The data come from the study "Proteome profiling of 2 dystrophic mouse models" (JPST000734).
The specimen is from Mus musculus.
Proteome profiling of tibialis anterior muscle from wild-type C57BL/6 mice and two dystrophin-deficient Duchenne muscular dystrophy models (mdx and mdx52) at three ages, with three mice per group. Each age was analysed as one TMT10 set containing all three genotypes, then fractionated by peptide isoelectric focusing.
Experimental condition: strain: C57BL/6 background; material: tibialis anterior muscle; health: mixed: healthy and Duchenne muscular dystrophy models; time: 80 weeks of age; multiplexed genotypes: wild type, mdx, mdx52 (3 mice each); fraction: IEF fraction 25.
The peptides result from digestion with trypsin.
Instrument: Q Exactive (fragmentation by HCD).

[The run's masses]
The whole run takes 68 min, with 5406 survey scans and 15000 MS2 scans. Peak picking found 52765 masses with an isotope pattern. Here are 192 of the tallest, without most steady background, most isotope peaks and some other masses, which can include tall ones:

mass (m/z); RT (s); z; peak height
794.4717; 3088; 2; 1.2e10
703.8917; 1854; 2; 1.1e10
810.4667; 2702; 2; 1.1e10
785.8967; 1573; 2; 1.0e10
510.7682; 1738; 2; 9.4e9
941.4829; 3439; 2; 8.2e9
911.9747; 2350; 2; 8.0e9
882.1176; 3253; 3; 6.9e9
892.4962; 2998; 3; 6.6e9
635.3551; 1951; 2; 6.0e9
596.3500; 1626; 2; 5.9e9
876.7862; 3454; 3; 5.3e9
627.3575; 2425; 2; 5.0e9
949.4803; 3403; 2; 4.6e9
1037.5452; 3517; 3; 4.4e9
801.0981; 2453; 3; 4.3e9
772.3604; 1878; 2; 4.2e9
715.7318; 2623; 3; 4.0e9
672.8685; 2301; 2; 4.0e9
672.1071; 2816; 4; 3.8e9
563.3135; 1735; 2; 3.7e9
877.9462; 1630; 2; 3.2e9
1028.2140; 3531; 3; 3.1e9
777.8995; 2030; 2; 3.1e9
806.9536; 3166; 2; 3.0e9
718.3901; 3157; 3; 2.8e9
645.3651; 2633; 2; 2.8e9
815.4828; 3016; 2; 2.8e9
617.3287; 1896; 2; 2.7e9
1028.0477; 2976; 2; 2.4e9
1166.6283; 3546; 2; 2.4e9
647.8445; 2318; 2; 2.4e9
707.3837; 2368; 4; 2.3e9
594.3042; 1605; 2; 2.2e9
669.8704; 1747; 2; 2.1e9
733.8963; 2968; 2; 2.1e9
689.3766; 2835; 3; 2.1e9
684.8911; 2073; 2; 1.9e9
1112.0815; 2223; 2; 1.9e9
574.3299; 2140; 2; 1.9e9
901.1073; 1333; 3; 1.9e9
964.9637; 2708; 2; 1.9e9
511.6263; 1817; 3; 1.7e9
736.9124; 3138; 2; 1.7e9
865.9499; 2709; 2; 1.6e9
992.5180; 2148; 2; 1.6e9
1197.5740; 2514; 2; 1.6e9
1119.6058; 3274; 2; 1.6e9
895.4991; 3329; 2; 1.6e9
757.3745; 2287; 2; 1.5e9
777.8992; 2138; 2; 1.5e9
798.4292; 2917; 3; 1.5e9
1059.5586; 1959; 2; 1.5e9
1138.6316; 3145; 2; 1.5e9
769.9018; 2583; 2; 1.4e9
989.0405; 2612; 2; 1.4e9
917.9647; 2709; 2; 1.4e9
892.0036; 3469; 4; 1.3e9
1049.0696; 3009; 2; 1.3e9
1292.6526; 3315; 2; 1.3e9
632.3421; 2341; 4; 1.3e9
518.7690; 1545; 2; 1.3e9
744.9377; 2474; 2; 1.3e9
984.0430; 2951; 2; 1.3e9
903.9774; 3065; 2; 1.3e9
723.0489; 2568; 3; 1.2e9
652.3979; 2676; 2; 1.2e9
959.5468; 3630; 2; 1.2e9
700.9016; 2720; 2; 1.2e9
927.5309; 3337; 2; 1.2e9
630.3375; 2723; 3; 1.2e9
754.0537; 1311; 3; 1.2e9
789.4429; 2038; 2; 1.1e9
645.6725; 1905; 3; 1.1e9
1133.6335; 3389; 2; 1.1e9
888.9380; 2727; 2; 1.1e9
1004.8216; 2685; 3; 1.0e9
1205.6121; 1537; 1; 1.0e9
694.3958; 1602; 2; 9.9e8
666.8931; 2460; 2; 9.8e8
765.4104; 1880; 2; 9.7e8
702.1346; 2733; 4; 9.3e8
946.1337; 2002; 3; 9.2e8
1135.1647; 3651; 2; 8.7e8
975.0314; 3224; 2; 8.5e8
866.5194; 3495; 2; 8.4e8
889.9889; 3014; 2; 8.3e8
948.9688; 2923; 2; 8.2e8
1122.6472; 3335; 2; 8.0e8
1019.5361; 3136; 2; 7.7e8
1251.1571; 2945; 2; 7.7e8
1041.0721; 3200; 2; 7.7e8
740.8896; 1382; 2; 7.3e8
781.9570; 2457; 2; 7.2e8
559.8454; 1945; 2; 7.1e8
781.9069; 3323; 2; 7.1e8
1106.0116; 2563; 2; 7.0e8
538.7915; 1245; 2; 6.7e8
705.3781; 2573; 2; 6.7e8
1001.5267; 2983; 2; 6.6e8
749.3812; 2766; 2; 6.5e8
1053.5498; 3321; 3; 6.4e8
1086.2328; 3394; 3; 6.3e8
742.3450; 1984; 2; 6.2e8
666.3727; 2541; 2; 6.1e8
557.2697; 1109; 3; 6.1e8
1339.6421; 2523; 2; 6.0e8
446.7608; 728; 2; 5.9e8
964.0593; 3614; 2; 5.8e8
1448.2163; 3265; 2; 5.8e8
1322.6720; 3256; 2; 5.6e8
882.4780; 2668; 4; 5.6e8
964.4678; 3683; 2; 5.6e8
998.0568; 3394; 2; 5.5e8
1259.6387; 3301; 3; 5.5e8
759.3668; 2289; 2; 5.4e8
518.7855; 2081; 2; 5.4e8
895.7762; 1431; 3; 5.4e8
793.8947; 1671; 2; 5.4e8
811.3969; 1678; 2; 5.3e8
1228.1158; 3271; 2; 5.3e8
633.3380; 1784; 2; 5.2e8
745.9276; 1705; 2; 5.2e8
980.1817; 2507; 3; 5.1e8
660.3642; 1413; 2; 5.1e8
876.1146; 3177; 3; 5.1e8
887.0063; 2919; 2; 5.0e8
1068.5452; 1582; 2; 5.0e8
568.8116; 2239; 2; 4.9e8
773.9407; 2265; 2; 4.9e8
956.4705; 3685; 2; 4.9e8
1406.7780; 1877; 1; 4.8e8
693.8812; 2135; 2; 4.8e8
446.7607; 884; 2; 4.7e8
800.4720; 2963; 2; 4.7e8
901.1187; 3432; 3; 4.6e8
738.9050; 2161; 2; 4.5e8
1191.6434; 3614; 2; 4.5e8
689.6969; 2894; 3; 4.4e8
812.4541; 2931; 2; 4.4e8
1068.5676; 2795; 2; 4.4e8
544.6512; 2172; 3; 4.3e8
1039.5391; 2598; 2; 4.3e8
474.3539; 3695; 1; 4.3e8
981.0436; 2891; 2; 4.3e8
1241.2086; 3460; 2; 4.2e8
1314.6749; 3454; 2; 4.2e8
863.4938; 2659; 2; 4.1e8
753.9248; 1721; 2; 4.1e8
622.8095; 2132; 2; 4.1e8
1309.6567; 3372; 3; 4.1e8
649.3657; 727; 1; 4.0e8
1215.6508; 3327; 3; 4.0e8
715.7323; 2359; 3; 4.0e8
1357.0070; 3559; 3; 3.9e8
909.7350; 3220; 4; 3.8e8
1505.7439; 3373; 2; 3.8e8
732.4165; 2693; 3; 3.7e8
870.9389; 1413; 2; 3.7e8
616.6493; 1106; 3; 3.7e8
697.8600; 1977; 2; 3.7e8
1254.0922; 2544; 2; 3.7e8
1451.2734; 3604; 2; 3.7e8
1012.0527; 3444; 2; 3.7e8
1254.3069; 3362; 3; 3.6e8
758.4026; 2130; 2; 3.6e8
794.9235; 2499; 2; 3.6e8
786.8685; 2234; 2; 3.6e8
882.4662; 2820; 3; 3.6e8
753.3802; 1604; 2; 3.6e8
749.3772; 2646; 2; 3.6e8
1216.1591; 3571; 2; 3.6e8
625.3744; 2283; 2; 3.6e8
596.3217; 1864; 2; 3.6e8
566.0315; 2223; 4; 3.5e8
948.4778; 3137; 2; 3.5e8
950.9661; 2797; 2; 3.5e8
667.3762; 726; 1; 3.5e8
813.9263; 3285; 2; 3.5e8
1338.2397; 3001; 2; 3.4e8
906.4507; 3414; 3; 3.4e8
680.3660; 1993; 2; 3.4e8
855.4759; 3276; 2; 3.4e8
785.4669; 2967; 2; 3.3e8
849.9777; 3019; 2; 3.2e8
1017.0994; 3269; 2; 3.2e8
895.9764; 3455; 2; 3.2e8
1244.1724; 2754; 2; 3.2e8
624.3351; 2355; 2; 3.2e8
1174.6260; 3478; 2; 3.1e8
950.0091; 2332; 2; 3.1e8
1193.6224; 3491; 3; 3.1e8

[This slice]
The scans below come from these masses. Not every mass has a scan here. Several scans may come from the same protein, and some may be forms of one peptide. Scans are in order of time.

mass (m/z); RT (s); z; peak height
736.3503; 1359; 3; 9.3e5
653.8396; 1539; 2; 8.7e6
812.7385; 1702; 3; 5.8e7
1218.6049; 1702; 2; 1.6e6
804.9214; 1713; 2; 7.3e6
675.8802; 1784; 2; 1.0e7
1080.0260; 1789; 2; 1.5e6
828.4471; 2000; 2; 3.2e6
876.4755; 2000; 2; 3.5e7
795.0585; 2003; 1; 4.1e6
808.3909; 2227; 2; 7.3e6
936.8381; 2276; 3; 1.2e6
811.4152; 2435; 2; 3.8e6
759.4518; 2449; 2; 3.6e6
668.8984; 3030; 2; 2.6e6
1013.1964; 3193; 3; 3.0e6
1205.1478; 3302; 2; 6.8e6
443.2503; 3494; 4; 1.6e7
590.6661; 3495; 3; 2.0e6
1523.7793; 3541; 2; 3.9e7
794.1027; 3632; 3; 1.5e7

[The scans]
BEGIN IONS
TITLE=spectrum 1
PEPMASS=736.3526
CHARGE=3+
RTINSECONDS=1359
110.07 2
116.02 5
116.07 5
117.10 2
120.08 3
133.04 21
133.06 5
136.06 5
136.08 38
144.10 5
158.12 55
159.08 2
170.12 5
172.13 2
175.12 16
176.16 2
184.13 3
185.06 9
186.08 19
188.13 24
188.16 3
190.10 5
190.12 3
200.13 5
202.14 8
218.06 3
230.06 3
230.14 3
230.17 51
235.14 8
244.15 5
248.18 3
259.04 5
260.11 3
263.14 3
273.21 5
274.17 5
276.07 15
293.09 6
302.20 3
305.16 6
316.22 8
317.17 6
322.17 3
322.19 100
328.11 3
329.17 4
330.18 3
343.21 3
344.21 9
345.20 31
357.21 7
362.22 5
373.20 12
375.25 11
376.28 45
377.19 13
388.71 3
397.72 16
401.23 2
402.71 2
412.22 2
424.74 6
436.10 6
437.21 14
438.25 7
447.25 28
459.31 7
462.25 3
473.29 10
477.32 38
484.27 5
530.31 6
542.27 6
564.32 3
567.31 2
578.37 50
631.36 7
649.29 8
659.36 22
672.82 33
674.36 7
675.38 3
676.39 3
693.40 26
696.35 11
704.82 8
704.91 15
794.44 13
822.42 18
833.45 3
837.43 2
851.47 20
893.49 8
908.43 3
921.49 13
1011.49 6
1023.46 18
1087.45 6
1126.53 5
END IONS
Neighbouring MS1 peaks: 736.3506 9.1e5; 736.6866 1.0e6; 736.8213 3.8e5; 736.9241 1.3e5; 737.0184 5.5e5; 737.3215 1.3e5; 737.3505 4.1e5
Annotated peaks: y1 +K[TMT6plex] at 376.28; y2 +T at 477.32; y3 +T at 578.37; y4 +D at 693.40; y6 +GT at 851.47; y7 +C[Carbamidomethyl] at 1011.49; y8 +D at 1126.53; b2 +DK[TMT6plex] at 473.29; b3 +G at 530.31; b4 +E at 659.36; b4^2 at 330.18; b5 +Y at 822.42; b6 +V at 921.49; y2-18 at 459.31; y4-18 at 675.38; y6-18 at 833.45; b5-18^2 at 402.71; a4 at 631.36; a6 at 893.49; int(C[Carbamidomethyl]DC[Carbamidomethyl]) at 436.10; imm C(cam) at 133.04; imm Y at 136.08; cleaved tag at 230.17
Peptide matches:
#1 DK[TMT6plex]GEYVC[Carbamidomethyl]DC[Carbamidomethyl]GTDTTK[TMT6plex]: firm, 99%

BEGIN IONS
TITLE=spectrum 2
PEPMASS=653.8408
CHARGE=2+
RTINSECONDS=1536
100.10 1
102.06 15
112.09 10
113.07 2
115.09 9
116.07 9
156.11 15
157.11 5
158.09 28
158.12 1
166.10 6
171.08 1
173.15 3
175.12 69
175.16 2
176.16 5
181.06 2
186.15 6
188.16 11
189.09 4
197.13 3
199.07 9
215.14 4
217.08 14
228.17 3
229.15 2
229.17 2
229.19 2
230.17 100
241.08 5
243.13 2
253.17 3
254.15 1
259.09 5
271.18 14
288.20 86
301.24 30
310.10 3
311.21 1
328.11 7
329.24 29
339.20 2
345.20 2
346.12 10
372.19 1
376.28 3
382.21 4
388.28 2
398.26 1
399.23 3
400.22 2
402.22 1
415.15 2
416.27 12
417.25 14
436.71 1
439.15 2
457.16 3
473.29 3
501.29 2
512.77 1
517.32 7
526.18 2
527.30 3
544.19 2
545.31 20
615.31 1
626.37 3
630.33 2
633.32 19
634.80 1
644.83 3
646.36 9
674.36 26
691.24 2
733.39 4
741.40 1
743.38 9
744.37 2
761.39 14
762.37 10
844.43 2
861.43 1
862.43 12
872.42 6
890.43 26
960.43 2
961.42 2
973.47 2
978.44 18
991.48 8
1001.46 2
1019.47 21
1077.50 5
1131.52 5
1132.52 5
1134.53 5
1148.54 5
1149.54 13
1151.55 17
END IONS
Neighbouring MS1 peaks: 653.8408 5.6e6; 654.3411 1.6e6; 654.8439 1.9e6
Annotated peaks: y1 +R at 175.12; y2 +L at 288.20; y3 +E at 417.25; y5 +SE at 633.32; y6 +E at 762.37; y8 +SE at 978.44; b1 +[TMT6plex]-V at 329.24; b2 +S at 416.27; b3 +E at 545.31; b4 +E at 674.36; b5 +S at 761.39; b6 +E at 890.43; b7 +E at 1019.47; y1-18 at 157.11; y1-17 at 158.09; y2-17 at 271.18; y3-18 at 399.23; y3-17 at 400.22; y5-18 at 615.31; y8-18 at 960.43; b2-18 at 398.26; b3-18 at 527.30; b5-18 at 743.38; b6-18 at 872.42; b7-18 at 1001.46; a1 at 301.24; a2 at 388.28; a3 at 517.32; a4 at 646.36; a5 at 733.39; a6 at 862.43; a7 at 991.48; p-18^2 at 644.83; int(SE-28) at 189.09; int(SE-18) at 199.07; int(EL-28) at 215.14; int(SE) at 217.08; int(EE-18) at 241.08; int(EL) at 243.13; int(EE) at 259.09; int(SEE-18) at 328.11; int(SEE) at 346.12; imm E at 102.06; imm R-17 at 112.09; cleaved tag at 230.17
Peptide matches:
#1 [TMT6plex]-VSEESEELR: firm, 99%

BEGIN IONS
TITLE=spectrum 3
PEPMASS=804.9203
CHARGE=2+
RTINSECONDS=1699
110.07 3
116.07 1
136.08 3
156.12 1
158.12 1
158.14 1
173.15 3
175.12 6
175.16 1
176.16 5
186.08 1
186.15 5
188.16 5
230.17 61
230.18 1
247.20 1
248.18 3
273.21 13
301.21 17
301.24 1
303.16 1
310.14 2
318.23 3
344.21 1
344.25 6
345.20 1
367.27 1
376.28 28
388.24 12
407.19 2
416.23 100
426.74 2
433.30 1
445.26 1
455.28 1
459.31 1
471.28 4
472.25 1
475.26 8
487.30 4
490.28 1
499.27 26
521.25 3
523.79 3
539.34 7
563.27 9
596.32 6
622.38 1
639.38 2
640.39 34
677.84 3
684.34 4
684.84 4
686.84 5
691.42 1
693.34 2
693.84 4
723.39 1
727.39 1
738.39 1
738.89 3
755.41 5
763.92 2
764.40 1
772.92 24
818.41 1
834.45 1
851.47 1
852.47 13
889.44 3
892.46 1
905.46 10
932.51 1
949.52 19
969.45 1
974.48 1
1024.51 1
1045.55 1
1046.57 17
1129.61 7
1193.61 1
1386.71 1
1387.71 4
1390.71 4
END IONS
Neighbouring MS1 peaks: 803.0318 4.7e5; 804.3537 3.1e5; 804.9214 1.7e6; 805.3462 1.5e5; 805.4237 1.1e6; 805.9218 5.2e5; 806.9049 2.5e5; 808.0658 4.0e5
Annotated peaks: y1 +K[TMT6plex] at 376.28; y2 +Y at 539.34; y3 +T at 640.39; y4 +D at 755.41; y5 +P at 852.47; y5^2 at 426.74; y6 +P at 949.52; y6^2 at 475.26; y7 +P at 1046.57; y7^2 at 523.79; y8 +M[Oxidation] at 1193.61; b1 +[TMT6plex]-A at 301.21; b2 +D at 416.23; b3 +M[Oxidation] at 563.27; b7 at 969.45; y3-18 at 622.38; y4-17 at 738.39; y5-18 at 834.45; y8-64 at 1129.61; b3-64 at 499.27; b4-64 at 596.32; b7-64 at 905.46; a1 at 273.21; a2 at 388.24; p-64^2 at 772.92; int(PPD) at 310.14; int(PPPD) at 407.19; imm Y at 136.08; cleaved tag at 230.17
Peptide matches:
#1 [TMT6plex]-ADM[Oxidation]PPPDTYK[TMT6plex]: firm, 99%

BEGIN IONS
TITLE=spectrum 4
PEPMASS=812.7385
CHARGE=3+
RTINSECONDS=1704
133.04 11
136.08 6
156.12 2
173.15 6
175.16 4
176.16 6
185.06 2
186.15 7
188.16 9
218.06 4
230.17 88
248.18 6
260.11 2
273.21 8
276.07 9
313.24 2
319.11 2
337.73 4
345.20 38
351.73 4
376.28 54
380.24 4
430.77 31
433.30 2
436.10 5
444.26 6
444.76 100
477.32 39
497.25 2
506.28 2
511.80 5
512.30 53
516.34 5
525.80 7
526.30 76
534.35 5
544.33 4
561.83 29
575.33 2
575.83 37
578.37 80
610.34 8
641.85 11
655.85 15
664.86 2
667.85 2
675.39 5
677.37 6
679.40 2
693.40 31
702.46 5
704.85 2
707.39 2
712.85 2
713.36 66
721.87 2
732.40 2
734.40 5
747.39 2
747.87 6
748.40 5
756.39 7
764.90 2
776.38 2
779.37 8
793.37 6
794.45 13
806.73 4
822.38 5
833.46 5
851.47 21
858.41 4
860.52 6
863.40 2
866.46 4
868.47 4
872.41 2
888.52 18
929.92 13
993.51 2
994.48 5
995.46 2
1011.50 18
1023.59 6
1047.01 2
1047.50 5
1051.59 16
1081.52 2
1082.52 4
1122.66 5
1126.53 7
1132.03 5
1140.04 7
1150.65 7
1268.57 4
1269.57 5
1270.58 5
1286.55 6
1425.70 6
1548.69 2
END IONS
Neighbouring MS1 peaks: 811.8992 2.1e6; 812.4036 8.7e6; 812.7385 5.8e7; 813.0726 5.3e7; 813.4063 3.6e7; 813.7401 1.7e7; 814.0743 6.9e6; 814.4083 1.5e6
Against scan 1, the neutral mass is about 229.16 Da heavier. Recurring here: scan 1's y1, y2, y3, y4, y6, y7 and y8. Shifted by that mass, divided by the ion's charge: that scan's b2 to 702.46, b4 to 888.52, b4^2 to 444.76, b5 to 1051.59, b6 to 1150.65.
Annotated peaks: y1 +K[TMT6plex] at 376.28; y2 +T at 477.32; y3 +T at 578.37; y4 +D at 693.40; y5 +T at 794.45; y6 +G at 851.47; y7 +C[Carbamidomethyl] at 1011.50; y8 +D at 1126.53; y9 +C[Carbamidomethyl] at 1286.55; y11 +YV at 1548.69; b1 +[TMT6plex]-D at 345.20; b2 +K[TMT6plex] at 702.46; b2^2 at 351.73; b3^2 +G at 380.24; b4 +E at 888.52; b4^2 at 444.76; b5 +Y at 1051.59; b5^2 at 526.30; b6 +V at 1150.65; b6^2 at 575.83; b7^2 +C[Carbamidomethyl] at 655.85; b8 +D at 1425.70; b8^2 at 713.36; b9^2 +C[Carbamidomethyl] at 793.37; b11^2 +GT at 872.41; b12^2 +D at 929.92; y4-18 at 675.39; y6-18 at 833.46; y7-17 at 994.48; y7-18^2 at 497.25; b8-17^2 at 704.85; b11-18^2 at 863.40; a4 at 860.52; a5 at 1023.59; a6 at 1122.66; p-18^3 at 806.73; int(C[Carbamidomethyl]G) at 218.06; int(VC[Carbamidomethyl]) at 260.11; int(C[Carbamidomethyl]D) at 276.07; int(C[Carbamidomethyl]GT) at 319.11; int(C[Carbamidomethyl]DC[Carbamidomethyl]) at 436.10; int(K[TMT6plex]GE) at 544.33; int(K[TMT6plex]GEY) at 707.39; imm C(cam) at 133.04; imm Y at 136.08; cleaved tag at 230.17
Peptide matches:
#1 [TMT6plex]-DK[TMT6plex]GEYVC[Carbamidomethyl]DC[Carbamidomethyl]GTDTTK[TMT6plex]: firm, 99%

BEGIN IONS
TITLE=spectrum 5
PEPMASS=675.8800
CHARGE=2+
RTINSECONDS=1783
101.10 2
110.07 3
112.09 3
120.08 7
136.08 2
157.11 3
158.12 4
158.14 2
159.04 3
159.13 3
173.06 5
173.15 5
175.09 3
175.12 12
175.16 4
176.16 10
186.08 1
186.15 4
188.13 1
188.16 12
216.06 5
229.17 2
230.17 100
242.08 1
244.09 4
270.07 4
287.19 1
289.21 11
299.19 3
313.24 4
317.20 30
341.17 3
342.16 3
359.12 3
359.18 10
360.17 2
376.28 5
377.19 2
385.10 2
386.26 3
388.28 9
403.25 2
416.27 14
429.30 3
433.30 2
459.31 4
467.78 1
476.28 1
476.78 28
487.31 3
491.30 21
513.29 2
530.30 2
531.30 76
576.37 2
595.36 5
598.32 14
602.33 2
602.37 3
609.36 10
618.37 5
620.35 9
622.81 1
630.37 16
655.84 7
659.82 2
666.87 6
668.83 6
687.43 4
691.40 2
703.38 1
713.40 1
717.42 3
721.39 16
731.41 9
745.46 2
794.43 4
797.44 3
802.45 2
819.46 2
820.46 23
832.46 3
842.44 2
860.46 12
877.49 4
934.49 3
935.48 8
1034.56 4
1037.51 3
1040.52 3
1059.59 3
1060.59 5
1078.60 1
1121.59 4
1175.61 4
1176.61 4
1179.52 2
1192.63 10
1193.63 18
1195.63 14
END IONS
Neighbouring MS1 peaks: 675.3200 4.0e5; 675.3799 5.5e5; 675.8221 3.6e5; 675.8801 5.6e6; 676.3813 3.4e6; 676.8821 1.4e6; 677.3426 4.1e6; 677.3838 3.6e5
Annotated peaks: y2 +K[TMT6plex]D at 491.30; y3 +E at 620.35; y4 +T at 721.39; y5 +V at 820.46; y6 +D at 935.48; y7 +V at 1034.56; b1 +[TMT6plex]-S at 317.20; b2 +V at 416.27; b3 +D at 531.30; b4 +V at 630.37; b5 +T at 731.41; b6 +E at 860.46; b7^2 +K[TMT6plex] at 609.36; y3-18 at 602.33; y5-18 at 802.45; b3-18 at 513.29; b5-18 at 713.40; b6-18 at 842.44; a1 at 289.21; a2 at 388.28; a4 at 602.37; a6 at 832.46; p-18^2 at 666.87; cleaved tag at 230.17
Peptide matches:
#1 [TMT6plex]-SVDVTEK[TMT6plex]D: firm, 99%

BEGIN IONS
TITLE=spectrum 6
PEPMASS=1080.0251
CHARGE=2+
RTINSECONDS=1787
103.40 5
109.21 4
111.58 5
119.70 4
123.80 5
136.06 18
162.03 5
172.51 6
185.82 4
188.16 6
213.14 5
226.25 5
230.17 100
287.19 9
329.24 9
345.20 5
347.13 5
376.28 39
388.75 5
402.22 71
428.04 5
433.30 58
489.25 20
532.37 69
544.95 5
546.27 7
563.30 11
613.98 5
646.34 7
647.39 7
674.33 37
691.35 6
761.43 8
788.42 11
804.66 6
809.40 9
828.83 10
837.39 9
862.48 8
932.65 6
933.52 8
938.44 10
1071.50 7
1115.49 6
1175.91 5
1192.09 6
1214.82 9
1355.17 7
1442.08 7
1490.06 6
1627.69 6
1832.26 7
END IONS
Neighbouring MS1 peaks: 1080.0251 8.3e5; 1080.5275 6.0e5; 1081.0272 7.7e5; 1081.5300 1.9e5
Annotated peaks: y1 +K[TMT6plex] at 376.28; y2 +G at 433.30; y3 +V at 532.37; y4 +D at 647.39; y5 +N at 761.43; y6 +T at 862.48; y7 +A at 933.52; b1 +[TMT6plex]-G at 287.19; b2 +D at 402.22; b3 +S at 489.25; b4 +G at 546.27; b5 +Q at 674.33; b6 +Y at 837.39; b7 +T at 938.44; b13 at 1627.69; a5 at 646.34; a6 at 809.40; p-17^2 at 1071.50; cleaved tag at 230.17
Peptide matches:
#1 [TMT6plex]-GDSGQYTC[Carbamidomethyl]QATNDVGK[TMT6plex]: firm, 99%

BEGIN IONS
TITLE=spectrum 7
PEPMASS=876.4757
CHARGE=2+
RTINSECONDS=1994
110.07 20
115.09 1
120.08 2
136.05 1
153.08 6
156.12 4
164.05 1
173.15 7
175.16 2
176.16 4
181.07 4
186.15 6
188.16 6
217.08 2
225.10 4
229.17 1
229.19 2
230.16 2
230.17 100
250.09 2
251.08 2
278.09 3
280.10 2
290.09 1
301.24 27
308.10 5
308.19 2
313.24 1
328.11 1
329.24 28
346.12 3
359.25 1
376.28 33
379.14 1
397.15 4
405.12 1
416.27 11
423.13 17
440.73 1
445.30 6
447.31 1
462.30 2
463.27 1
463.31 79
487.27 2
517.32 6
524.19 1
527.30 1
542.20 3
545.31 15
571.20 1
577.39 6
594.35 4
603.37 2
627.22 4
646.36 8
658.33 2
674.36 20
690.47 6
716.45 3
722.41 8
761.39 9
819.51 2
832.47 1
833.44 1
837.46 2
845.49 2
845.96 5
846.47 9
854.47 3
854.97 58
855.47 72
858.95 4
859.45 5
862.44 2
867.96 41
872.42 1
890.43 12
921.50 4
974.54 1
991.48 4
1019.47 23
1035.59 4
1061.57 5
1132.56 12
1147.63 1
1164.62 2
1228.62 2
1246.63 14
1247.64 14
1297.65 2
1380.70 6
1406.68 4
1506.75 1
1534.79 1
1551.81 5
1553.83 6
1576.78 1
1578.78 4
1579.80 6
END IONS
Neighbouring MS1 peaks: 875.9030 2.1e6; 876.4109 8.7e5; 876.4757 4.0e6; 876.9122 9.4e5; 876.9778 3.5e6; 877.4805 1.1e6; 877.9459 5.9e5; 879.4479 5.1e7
Annotated peaks: y1 +K[TMT6plex] at 376.28; y2 +S at 463.31; b1 +[TMT6plex]-V at 329.24; b2 +S at 416.27; b3 +E at 545.31; b4 +E at 674.36; b5 +S at 761.39; b6 +E at 890.43; b7 +E at 1019.47; b8 +L at 1132.56; y1-17 at 359.25; y2-18 at 445.30; b3-18 at 527.30; b6-18 at 872.42; a1 at 301.24; a3 at 517.32; a4 at 646.36; a7 at 991.48; int(SEE-18) at 328.11; int(SEE) at 346.12; cleaved tag at 230.17
Peptide matches:
#1 [TMT6plex]-VSEESEELRSK[TMT6plex] via the M+1 peak: good, 90%

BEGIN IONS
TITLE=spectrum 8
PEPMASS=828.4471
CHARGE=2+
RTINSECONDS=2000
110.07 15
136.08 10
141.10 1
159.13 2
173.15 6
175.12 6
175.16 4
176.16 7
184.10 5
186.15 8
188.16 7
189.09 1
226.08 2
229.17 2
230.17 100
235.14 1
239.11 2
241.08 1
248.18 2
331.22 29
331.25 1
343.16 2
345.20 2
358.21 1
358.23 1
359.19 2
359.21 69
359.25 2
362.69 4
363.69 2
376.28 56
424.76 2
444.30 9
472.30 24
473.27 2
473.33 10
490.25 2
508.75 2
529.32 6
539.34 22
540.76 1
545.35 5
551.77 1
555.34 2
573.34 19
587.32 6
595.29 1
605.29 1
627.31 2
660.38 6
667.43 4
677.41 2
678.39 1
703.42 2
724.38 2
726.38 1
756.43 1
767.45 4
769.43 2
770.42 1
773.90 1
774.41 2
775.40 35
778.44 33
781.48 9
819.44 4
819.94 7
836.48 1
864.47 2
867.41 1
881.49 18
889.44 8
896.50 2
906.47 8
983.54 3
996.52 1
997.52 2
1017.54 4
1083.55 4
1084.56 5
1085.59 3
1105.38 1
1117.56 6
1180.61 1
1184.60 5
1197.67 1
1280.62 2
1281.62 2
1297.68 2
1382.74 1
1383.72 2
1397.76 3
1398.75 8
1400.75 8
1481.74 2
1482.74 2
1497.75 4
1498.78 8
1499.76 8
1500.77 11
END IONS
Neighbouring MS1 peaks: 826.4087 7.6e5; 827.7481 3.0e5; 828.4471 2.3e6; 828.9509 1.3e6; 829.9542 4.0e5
Annotated peaks: y1 +K[TMT6plex] at 376.28; y2 +Y at 539.34; y3 +K[Succinyl] at 767.45; y4 +N at 881.49; y5 +D at 996.52; y6 +S at 1083.55; y7 +T at 1184.60; y8 +L at 1297.68; b1 +[TMT6plex]-E at 359.21; b2 +L at 472.30; b3 +T at 573.34; b4 +S at 660.38; b5 +D at 775.40; b6 +N at 889.44; b7 +K[Succinyl] at 1117.56; b8 +Y at 1280.62; y1-17 at 359.25; y4-17 at 864.47; y5-17^2 at 490.25; b3-18 at 555.34; a1 at 331.22; a2 at 444.30; a3 at 545.35; p-18^2 at 819.44; p-17^2 at 819.94; int(TS) at 189.09; int(NK[Succinyl]) at 343.16; imm Y at 136.08; cleaved tag at 230.17; b8 13C at 1281.62
Peptide matches:
#1 [TMT6plex]-ELTSDNK[Succinyl]YK[TMT6plex]: good, 90%

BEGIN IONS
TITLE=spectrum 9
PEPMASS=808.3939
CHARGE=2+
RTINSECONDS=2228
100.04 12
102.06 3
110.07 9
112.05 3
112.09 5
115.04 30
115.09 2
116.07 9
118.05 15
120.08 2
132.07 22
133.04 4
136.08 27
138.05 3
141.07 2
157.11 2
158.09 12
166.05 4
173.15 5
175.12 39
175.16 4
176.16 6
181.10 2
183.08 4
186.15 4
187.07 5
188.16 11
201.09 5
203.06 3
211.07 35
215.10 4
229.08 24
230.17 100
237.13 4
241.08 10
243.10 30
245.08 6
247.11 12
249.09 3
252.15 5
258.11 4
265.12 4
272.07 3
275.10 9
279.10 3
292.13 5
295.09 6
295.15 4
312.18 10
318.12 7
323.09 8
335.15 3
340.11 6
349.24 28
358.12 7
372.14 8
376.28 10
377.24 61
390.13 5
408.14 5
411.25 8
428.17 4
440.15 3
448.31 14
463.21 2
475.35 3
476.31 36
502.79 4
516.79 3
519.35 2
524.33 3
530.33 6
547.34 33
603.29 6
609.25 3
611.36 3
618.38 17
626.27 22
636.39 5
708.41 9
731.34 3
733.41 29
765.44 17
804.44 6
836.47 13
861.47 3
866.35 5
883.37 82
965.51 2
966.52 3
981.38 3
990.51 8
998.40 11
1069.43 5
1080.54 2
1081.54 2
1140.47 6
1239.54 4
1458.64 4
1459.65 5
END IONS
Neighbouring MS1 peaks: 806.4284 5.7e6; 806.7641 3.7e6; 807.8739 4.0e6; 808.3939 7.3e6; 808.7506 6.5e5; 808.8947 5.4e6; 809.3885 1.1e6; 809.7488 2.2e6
Annotated peaks: y1 +R at 175.12; y2 +C[Carbamidomethyl] at 335.15; y3 +Q at 463.21; y4 +Y at 626.27; y7 +AGE at 883.37; y8 +D at 998.40; y9 +A at 1069.43; y10 +A at 1140.47; y11 +V at 1239.54; b1 +[TMT6plex]-F at 377.24; b2 +V at 476.31; b3 +A at 547.34; b4 +A at 618.38; b5 +D at 733.41; b6 +A at 804.44; b7 +G at 861.47; b8 +E at 990.51; y1-18 at 157.11; y1-17 at 158.09; y2-17 at 318.12; y4-17 at 609.25; y7-17 at 866.35; y8-17 at 981.38; a1 at 349.24; a2 at 448.31; a3 at 519.35; int(AD) at 187.07; int(AAD) at 258.11; int(YQ) at 292.13; imm E at 102.06; imm R-17 at 112.09; imm F at 120.08; imm C(cam) at 133.04; imm Y at 136.08; cleaved tag at 230.17
Peptide matches:
#1 [TMT6plex]-FVAADAGEYQC[Carbamidomethyl]R: firm, 99%

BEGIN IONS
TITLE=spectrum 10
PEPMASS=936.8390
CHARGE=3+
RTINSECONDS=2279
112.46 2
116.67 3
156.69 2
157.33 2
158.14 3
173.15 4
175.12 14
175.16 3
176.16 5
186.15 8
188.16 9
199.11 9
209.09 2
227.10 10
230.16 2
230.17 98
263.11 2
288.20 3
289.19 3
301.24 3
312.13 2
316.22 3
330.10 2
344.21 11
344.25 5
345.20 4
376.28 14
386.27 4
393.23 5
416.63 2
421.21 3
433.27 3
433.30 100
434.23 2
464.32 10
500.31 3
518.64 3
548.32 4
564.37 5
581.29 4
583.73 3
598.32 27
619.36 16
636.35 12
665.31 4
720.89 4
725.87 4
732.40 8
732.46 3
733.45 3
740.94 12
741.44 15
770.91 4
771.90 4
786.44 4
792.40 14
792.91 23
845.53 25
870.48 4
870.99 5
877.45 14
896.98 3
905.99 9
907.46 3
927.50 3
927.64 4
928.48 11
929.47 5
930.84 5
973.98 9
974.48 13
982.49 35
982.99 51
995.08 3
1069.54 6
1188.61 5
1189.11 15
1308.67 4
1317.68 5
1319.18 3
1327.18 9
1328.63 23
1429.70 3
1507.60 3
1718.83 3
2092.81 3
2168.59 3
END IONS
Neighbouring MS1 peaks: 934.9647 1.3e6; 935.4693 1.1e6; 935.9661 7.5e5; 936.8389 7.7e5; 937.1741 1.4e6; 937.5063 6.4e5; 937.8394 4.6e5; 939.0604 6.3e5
Annotated peaks: y1 +K[TMT6plex] at 376.28; y2 +G at 433.30; y3 +D at 548.32; y4 +A at 619.36; y6 +II at 845.53; y9^2 +K[TMT6plex]YD at 740.94; y12^2 +SGD at 870.48; b1 +[TMT6plex]-R at 386.27; b3 +D[Dehydrated]D at 598.32; b7 at 1069.54; b10 +SGD at 1328.63; b13^2 +K[TMT6plex]YD at 982.49; b17^2 at 1188.61; b3-17 at 581.29; b13-17^2 at 973.98; p-18^3 at 930.84; int(DK[TMT6plex]Y) at 636.35; cleaved tag at 230.17; y9^2 13C at 741.44; y12^2 13C at 870.99; b13-17^2 13C at 974.48; b13^2 13C at 982.99
Peptide matches:
#1 [TMT6plex]-RD[Dehydrated]DQTLESGDK[TMT6plex]YDIIADGK[TMT6plex]: tentative, 45%
#2 [TMT6plex]-RDD[Dehydrated]QTLESGDK[TMT6plex]YDIIADGK[TMT6plex]: tentative, 45%
Localization is not certain.

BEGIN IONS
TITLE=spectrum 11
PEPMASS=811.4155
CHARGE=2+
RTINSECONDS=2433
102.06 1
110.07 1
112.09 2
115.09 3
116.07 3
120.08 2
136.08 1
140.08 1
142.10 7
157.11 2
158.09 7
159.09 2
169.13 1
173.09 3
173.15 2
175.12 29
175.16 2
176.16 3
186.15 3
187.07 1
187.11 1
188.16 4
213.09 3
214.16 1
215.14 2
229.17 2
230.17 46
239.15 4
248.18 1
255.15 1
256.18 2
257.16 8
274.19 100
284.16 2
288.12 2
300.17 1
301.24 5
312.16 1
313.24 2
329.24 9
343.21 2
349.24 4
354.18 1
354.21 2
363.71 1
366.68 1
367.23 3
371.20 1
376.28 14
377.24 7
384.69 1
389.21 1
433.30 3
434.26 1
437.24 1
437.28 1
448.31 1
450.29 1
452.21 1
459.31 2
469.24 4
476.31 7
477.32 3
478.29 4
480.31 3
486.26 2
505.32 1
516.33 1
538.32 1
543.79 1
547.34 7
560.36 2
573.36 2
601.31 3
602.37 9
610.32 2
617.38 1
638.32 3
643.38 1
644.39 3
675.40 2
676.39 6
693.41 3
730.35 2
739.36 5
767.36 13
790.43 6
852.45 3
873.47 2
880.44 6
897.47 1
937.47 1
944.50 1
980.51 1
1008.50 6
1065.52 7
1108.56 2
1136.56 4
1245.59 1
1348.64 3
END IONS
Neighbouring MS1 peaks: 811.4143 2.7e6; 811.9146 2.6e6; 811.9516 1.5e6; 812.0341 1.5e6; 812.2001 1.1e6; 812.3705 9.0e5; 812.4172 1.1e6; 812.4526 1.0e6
Annotated peaks: y1 +R at 175.12; y2 +V at 274.19; y3 +N[Deamidated] at 389.21; y4 +P at 486.26; y11 at 1245.59; b1 +[TMT6plex]-F at 377.24; b2 +T at 478.29; b3 +C[Carbamidomethyl] at 638.32; b4 +E at 767.36; b5 +I at 880.44; b6 +Q at 1008.50; b7 +G at 1065.52; b8 +A at 1136.56; b10 +PN[Deamidated] at 1348.64; y1-18 at 157.11; y1-17 at 158.09; y2-18 at 256.18; y2-17 at 257.16; y3-18 at 371.20; y4-17 at 469.24; a1 at 349.24; a2 at 450.29; a3 at 610.32; a4 at 739.36; a5 at 852.45; a6 at 980.51; a8 at 1108.56; int(PN[Deamidated]) at 213.09; int(PN[Deamidated]V) at 312.16; int(QGAP) at 354.18; imm E at 102.06; imm R-17 at 112.09; imm F at 120.08; cleaved tag at 230.17
Peptide matches:
#1 [TMT6plex]-FTC[Carbamidomethyl]EIQGAPN[Deamidated]VR: firm, 99%

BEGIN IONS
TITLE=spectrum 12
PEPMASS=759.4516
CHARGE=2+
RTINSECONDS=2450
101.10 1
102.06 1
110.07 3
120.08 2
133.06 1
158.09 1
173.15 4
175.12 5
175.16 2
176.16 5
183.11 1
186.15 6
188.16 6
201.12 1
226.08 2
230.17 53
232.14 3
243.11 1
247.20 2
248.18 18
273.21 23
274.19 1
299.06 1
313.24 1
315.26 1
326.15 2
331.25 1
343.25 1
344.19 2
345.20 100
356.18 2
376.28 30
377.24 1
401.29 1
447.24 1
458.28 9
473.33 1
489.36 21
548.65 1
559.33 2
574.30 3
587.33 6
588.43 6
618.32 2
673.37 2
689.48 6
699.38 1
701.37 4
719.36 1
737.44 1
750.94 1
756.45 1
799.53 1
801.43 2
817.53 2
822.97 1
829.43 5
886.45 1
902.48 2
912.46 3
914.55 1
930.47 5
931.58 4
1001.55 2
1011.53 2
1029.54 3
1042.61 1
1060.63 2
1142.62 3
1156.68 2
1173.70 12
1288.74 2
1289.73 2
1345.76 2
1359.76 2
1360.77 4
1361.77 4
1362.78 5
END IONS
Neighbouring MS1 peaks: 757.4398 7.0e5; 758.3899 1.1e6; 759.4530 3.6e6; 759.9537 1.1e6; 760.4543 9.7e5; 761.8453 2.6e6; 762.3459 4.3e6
Annotated peaks: y1 +K[TMT6plex] at 376.28; y2 +L at 489.36; y3 +V at 588.43; y4 +T at 689.48; y5 +Q at 817.53; y6 +N at 931.58; y7 +E at 1060.63; y8 +I at 1173.70; b1 +[TMT6plex]-D at 345.20; b2 +I at 458.28; b3 +E at 587.33; b4 +N at 701.37; b5 +Q at 829.43; b6 +T at 930.47; b7 +V at 1029.54; b8 +L at 1142.62; y5-18 at 799.53; y6-17 at 914.55; y7-18 at 1042.61; y8-17 at 1156.68; b6-18 at 912.46; b7-18 at 1011.53; a3 at 559.33; a4 at 673.37; a5 at 801.43; a6 at 902.48; a7 at 1001.55; p-17^2 at 750.94; int(TV-18) at 183.11; int(TV) at 201.12; int(NQ) at 243.11; imm E at 102.06; cleaved tag at 230.17
Peptide matches:
#1 [TMT6plex]-DIENQTVLK[TMT6plex]: firm, 99%

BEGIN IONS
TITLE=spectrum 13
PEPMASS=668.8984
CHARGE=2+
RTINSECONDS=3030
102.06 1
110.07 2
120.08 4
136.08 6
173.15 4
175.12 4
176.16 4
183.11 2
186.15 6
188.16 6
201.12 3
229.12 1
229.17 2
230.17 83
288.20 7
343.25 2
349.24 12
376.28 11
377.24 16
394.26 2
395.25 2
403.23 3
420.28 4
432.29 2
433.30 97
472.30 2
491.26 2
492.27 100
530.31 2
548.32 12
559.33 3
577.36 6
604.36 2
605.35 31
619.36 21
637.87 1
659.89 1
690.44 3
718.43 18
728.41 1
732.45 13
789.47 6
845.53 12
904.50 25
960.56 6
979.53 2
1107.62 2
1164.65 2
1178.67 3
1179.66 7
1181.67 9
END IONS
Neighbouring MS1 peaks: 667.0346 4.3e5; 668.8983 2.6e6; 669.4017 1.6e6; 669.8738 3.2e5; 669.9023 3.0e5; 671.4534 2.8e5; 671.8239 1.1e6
Annotated peaks: y1 +K[TMT6plex] at 376.28; y2 +G at 433.30; y3 +D at 548.32; y4 +A at 619.36; y5 +I at 732.45; y6 +I at 845.53; y7 +D at 960.56; b1 +[TMT6plex]-F at 377.24; b2 +D at 492.27; b3 +I at 605.35; b4 +I at 718.43; b5 +A at 789.47; b6 +D at 904.50; y3-18 at 530.31; a1 at 349.24; a3 at 577.36; a4 at 690.44; p-18^2 at 659.89; int(DI-28) at 201.12; int(DI) at 229.12; imm F at 120.08; cleaved tag at 230.17
Peptide matches:
#1 [TMT6plex]-FDIIADGK[TMT6plex]: firm, 99%

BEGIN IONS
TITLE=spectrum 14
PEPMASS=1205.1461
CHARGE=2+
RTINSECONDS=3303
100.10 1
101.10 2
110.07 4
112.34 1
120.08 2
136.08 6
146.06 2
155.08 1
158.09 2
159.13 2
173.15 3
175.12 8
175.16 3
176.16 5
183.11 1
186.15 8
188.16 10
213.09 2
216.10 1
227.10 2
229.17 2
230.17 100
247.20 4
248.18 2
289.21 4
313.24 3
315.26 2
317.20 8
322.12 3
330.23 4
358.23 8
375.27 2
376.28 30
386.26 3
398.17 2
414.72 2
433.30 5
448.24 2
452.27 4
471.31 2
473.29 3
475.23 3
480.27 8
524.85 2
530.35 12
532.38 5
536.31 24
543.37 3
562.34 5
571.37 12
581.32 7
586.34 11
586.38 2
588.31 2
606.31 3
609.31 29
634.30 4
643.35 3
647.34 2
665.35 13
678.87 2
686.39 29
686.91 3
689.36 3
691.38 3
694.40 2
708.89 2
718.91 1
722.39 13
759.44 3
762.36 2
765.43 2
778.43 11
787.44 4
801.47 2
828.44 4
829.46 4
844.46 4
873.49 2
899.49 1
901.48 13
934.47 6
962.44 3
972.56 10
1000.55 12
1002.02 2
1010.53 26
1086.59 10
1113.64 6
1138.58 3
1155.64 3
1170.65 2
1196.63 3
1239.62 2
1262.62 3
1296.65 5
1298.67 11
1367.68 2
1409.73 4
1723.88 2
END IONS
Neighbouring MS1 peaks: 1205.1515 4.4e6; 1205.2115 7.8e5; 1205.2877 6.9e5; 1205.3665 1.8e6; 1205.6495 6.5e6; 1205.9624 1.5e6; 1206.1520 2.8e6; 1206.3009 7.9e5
Annotated peaks: y1 +K[TMT6plex] at 376.28; y2 +C[Carbamidomethyl] at 536.31; y3 +E at 665.35; y4 +L at 778.43; y7 +SC[Carbamidomethyl]I at 1138.58; y8 +T at 1239.62; y9 +G at 1296.65; y10 +L at 1409.73; y14 at 1723.88; b2 +[TMT6plex]-LK[Succinyl] at 571.37; b3 +D at 686.39; b4 +T at 787.44; b5 +G at 844.46; b6 +G at 901.48; b7 +V at 1000.55; b8 +L at 1113.64; b9 +G at 1170.65; y3-18 at 647.34; a1 at 315.26; a2 at 543.37; a4 at 759.44; a6 at 873.49; a7 at 972.56; p-17^2 at 1196.63; int(TGG) at 216.10; cleaved tag at 230.17
Peptide matches:
#1 [TMT6plex]-LK[Succinyl]DTGGVLGTSC[Carbamidomethyl]ILEC[Carbamidomethyl]K[TMT6plex]: good, 90%

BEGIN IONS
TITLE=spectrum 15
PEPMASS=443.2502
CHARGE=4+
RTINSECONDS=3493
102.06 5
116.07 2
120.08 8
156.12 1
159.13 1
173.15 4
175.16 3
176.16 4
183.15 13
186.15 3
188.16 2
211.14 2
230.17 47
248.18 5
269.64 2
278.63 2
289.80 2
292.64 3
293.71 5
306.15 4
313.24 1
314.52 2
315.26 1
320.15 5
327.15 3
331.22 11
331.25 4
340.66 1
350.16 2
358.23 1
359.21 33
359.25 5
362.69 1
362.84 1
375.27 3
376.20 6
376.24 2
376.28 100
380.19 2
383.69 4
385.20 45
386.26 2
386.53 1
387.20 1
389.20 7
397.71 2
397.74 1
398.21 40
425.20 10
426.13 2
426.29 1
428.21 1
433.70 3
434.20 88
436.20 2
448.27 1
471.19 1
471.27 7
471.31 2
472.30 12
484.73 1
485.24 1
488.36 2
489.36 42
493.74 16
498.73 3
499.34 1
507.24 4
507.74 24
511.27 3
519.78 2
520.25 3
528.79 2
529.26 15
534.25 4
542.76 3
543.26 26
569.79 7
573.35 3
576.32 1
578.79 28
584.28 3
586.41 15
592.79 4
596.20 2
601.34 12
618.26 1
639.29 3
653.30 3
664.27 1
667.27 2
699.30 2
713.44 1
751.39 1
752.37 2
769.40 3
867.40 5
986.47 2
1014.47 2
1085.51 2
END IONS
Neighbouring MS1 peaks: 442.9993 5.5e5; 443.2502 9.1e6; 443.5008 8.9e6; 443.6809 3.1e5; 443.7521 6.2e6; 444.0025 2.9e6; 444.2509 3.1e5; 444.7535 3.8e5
Annotated peaks: y1 +K[TMT6plex] at 376.28; y2 +L at 489.36; y3 +P at 586.41; y3^2 at 293.71; y7^2 at 528.79; b1 +[TMT6plex]-E at 359.21; b2 +I at 472.30; b3 +E at 601.34; b5 +LD[Cation:Ca] at 867.40; b6 +F at 1014.47; b7 +A at 1085.51; y1-17 at 359.25; y7-18^2 at 519.78; y8-18^2 at 576.32; a1 at 331.22; a3 at 573.35; a6 at 986.47; imm E at 102.06; imm F at 120.08; cleaved tag at 230.17
Peptide matches:
#1 [TMT6plex]-EIELDFAVPLK[TMT6plex] and a calcium ion in place of two protons (+37.947 Da), position not fixed by the fragments: good, 90%

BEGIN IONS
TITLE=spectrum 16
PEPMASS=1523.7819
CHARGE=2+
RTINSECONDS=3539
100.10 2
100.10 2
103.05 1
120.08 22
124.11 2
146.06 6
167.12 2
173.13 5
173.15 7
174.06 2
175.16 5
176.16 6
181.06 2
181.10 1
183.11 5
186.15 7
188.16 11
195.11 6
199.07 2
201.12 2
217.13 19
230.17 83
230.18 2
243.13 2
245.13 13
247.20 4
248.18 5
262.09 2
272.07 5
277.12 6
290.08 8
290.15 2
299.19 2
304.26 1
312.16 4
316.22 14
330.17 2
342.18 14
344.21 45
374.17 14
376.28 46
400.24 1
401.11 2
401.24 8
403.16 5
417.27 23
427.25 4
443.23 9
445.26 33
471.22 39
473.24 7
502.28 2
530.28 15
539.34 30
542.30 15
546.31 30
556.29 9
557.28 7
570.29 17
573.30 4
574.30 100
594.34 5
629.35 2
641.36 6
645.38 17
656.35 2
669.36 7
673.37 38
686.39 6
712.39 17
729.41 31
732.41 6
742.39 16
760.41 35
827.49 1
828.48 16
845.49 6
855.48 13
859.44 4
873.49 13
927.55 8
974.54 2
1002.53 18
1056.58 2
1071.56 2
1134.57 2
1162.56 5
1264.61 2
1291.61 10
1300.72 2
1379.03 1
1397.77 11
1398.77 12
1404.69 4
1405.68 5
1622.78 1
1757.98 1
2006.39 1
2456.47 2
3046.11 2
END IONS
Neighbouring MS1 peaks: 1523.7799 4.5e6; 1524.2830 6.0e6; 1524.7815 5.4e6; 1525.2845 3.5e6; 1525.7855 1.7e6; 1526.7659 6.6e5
Annotated peaks: y1 +K[TMT6plex] at 376.28; y2 +Y at 539.34; y3 +W[Trp->Kynurenin] at 729.41; y4 +V at 828.48; y5 +V at 927.55; y6 +E at 1056.58; y8 +PF at 1300.72; y9 +P at 1397.77; b1 +[TMT6plex]-N at 344.21; b2 +T at 445.26; b3 +E at 574.30; b4 +V at 673.37; b5 +S at 760.41; b6 +L at 873.49; b7 +E at 1002.53; b8 +C[Carbamidomethyl] at 1162.56; b9 +E at 1291.61; b10 +L at 1404.69; y3-17 at 712.39; b2-18 at 427.25; b3-18 at 556.29; b3-17 at 557.28; b4-17 at 656.35; b5-18 at 742.39; b6-18 at 855.48; a1 at 316.22; a2 at 417.27; a3 at 546.31; a4 at 645.38; a5 at 732.41; a6 at 845.49; a7 at 974.54; a8 at 1134.57; int(PP-28) at 167.12; int(SL-28) at 173.13; int(SL-18) at 183.11; int(PP) at 195.11; int(SL) at 201.12; int(PF-28) at 217.13; int(LE) at 243.13; int(PF) at 245.13; int(EC[Carbamidomethyl]-28) at 262.09; int(EC[Carbamidomethyl]-18) at 272.07; int(FE) at 277.12; int(EC[Carbamidomethyl]) at 290.08; int(VW[Trp->Kynurenin]) at 290.15; int(TEV-18) at 312.16; int(TEV) at 330.17; int(PPF) at 342.18; int(PFE) at 374.17; int(LEC[Carbamidomethyl]) at 403.16; int(TPPF) at 443.23; int(PPFE) at 471.22; int(PFEV) at 473.24; int(PPFEV) at 570.29; int(PPFEVV) at 669.36; imm F at 120.08; cleaved tag at 230.17; y9 13C at 1398.77; b10 13C at 1405.68
Peptide matches:
#1 [TMT6plex]-NTEVSLEC[Carbamidomethyl]ELSGTPPFEVVW[Trp->Kynurenin]YK[TMT6plex]: good, 90%

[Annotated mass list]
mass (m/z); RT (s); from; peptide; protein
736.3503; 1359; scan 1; DK[TMT6plex]GEYVC[Carbamidomethyl]DC[Carbamidomethyl]GTDTTK[TMT6plex]; Ttn
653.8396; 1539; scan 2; [TMT6plex]-VSEESEELR; Ttn
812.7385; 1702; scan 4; [TMT6plex]-DK[TMT6plex]GEYVC[Carbamidomethyl]DC[Carbamidomethyl]GTDTTK[TMT6plex]; Ttn
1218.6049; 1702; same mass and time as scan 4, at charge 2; [TMT6plex]-DK[TMT6plex]GEYVC[Carbamidomethyl]DC[Carbamidomethyl]GTDTTK[TMT6plex]; Ttn
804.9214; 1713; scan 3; [TMT6plex]-ADM[Oxidation]PPPDTYK[TMT6plex]; Ttn
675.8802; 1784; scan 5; [TMT6plex]-SVDVTEK[TMT6plex]D; Ttn
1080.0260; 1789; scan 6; [TMT6plex]-GDSGQYTC[Carbamidomethyl]QATNDVGK[TMT6plex]; Ttn
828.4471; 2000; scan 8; [TMT6plex]-ELTSDNK[Succinyl]YK[TMT6plex]; Ttn
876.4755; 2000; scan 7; [TMT6plex]-VSEESEELRSK[TMT6plex] via the M+1 peak; Ttn
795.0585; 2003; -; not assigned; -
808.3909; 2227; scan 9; [TMT6plex]-FVAADAGEYQC[Carbamidomethyl]R; Ttn
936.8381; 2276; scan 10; [TMT6plex]-RD[Dehydrated]DQTLESGDK[TMT6plex]YDIIADGK[TMT6plex] (site uncertain); Ttn
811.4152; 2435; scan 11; [TMT6plex]-FTC[Carbamidomethyl]EIQGAPN[Deamidated]VR; Ttn
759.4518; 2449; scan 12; [TMT6plex]-DIENQTVLK[TMT6plex]; Ttn
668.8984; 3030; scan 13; [TMT6plex]-FDIIADGK[TMT6plex]; Ttn
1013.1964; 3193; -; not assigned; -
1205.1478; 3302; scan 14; [TMT6plex]-LK[Succinyl]DTGGVLGTSC[Carbamidomethyl]ILEC[Carbamidomethyl]K[TMT6plex]; Ttn
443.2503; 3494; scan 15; [TMT6plex]-EIELDFAVPLK[TMT6plex] + a calcium ion in place of two protons (+37.947 Da) (site open); Ttn
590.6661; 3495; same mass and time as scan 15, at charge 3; [TMT6plex]-EIELDFAVPLK[TMT6plex], carrying a calcium ion in place of two protons (+37.947 Da) at an undetermined site; Ttn
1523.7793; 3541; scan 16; [TMT6plex]-NTEVSLEC[Carbamidomethyl]ELSGTPPFEVVW[Trp->Kynurenin]YK[TMT6plex]; Ttn
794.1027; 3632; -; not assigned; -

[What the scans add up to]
- Scans 1, 2, 3, 4, 5, 6, 7, 8, 9, 10, 11, 12, 13, 14, 15 and 16: 15 peptides of Titin (Ttn, A2ASS6). These scans cover residues 885-894, 1996-2006, 4363-4374, 5343-5354, 6037-6044, 6419-6440, 6694-6710, 7224-7239, 8513-8521, 9549-9557, 13272-13282, 13319-13326, 13516-13530 and 14375-14393 of its 35213 residues.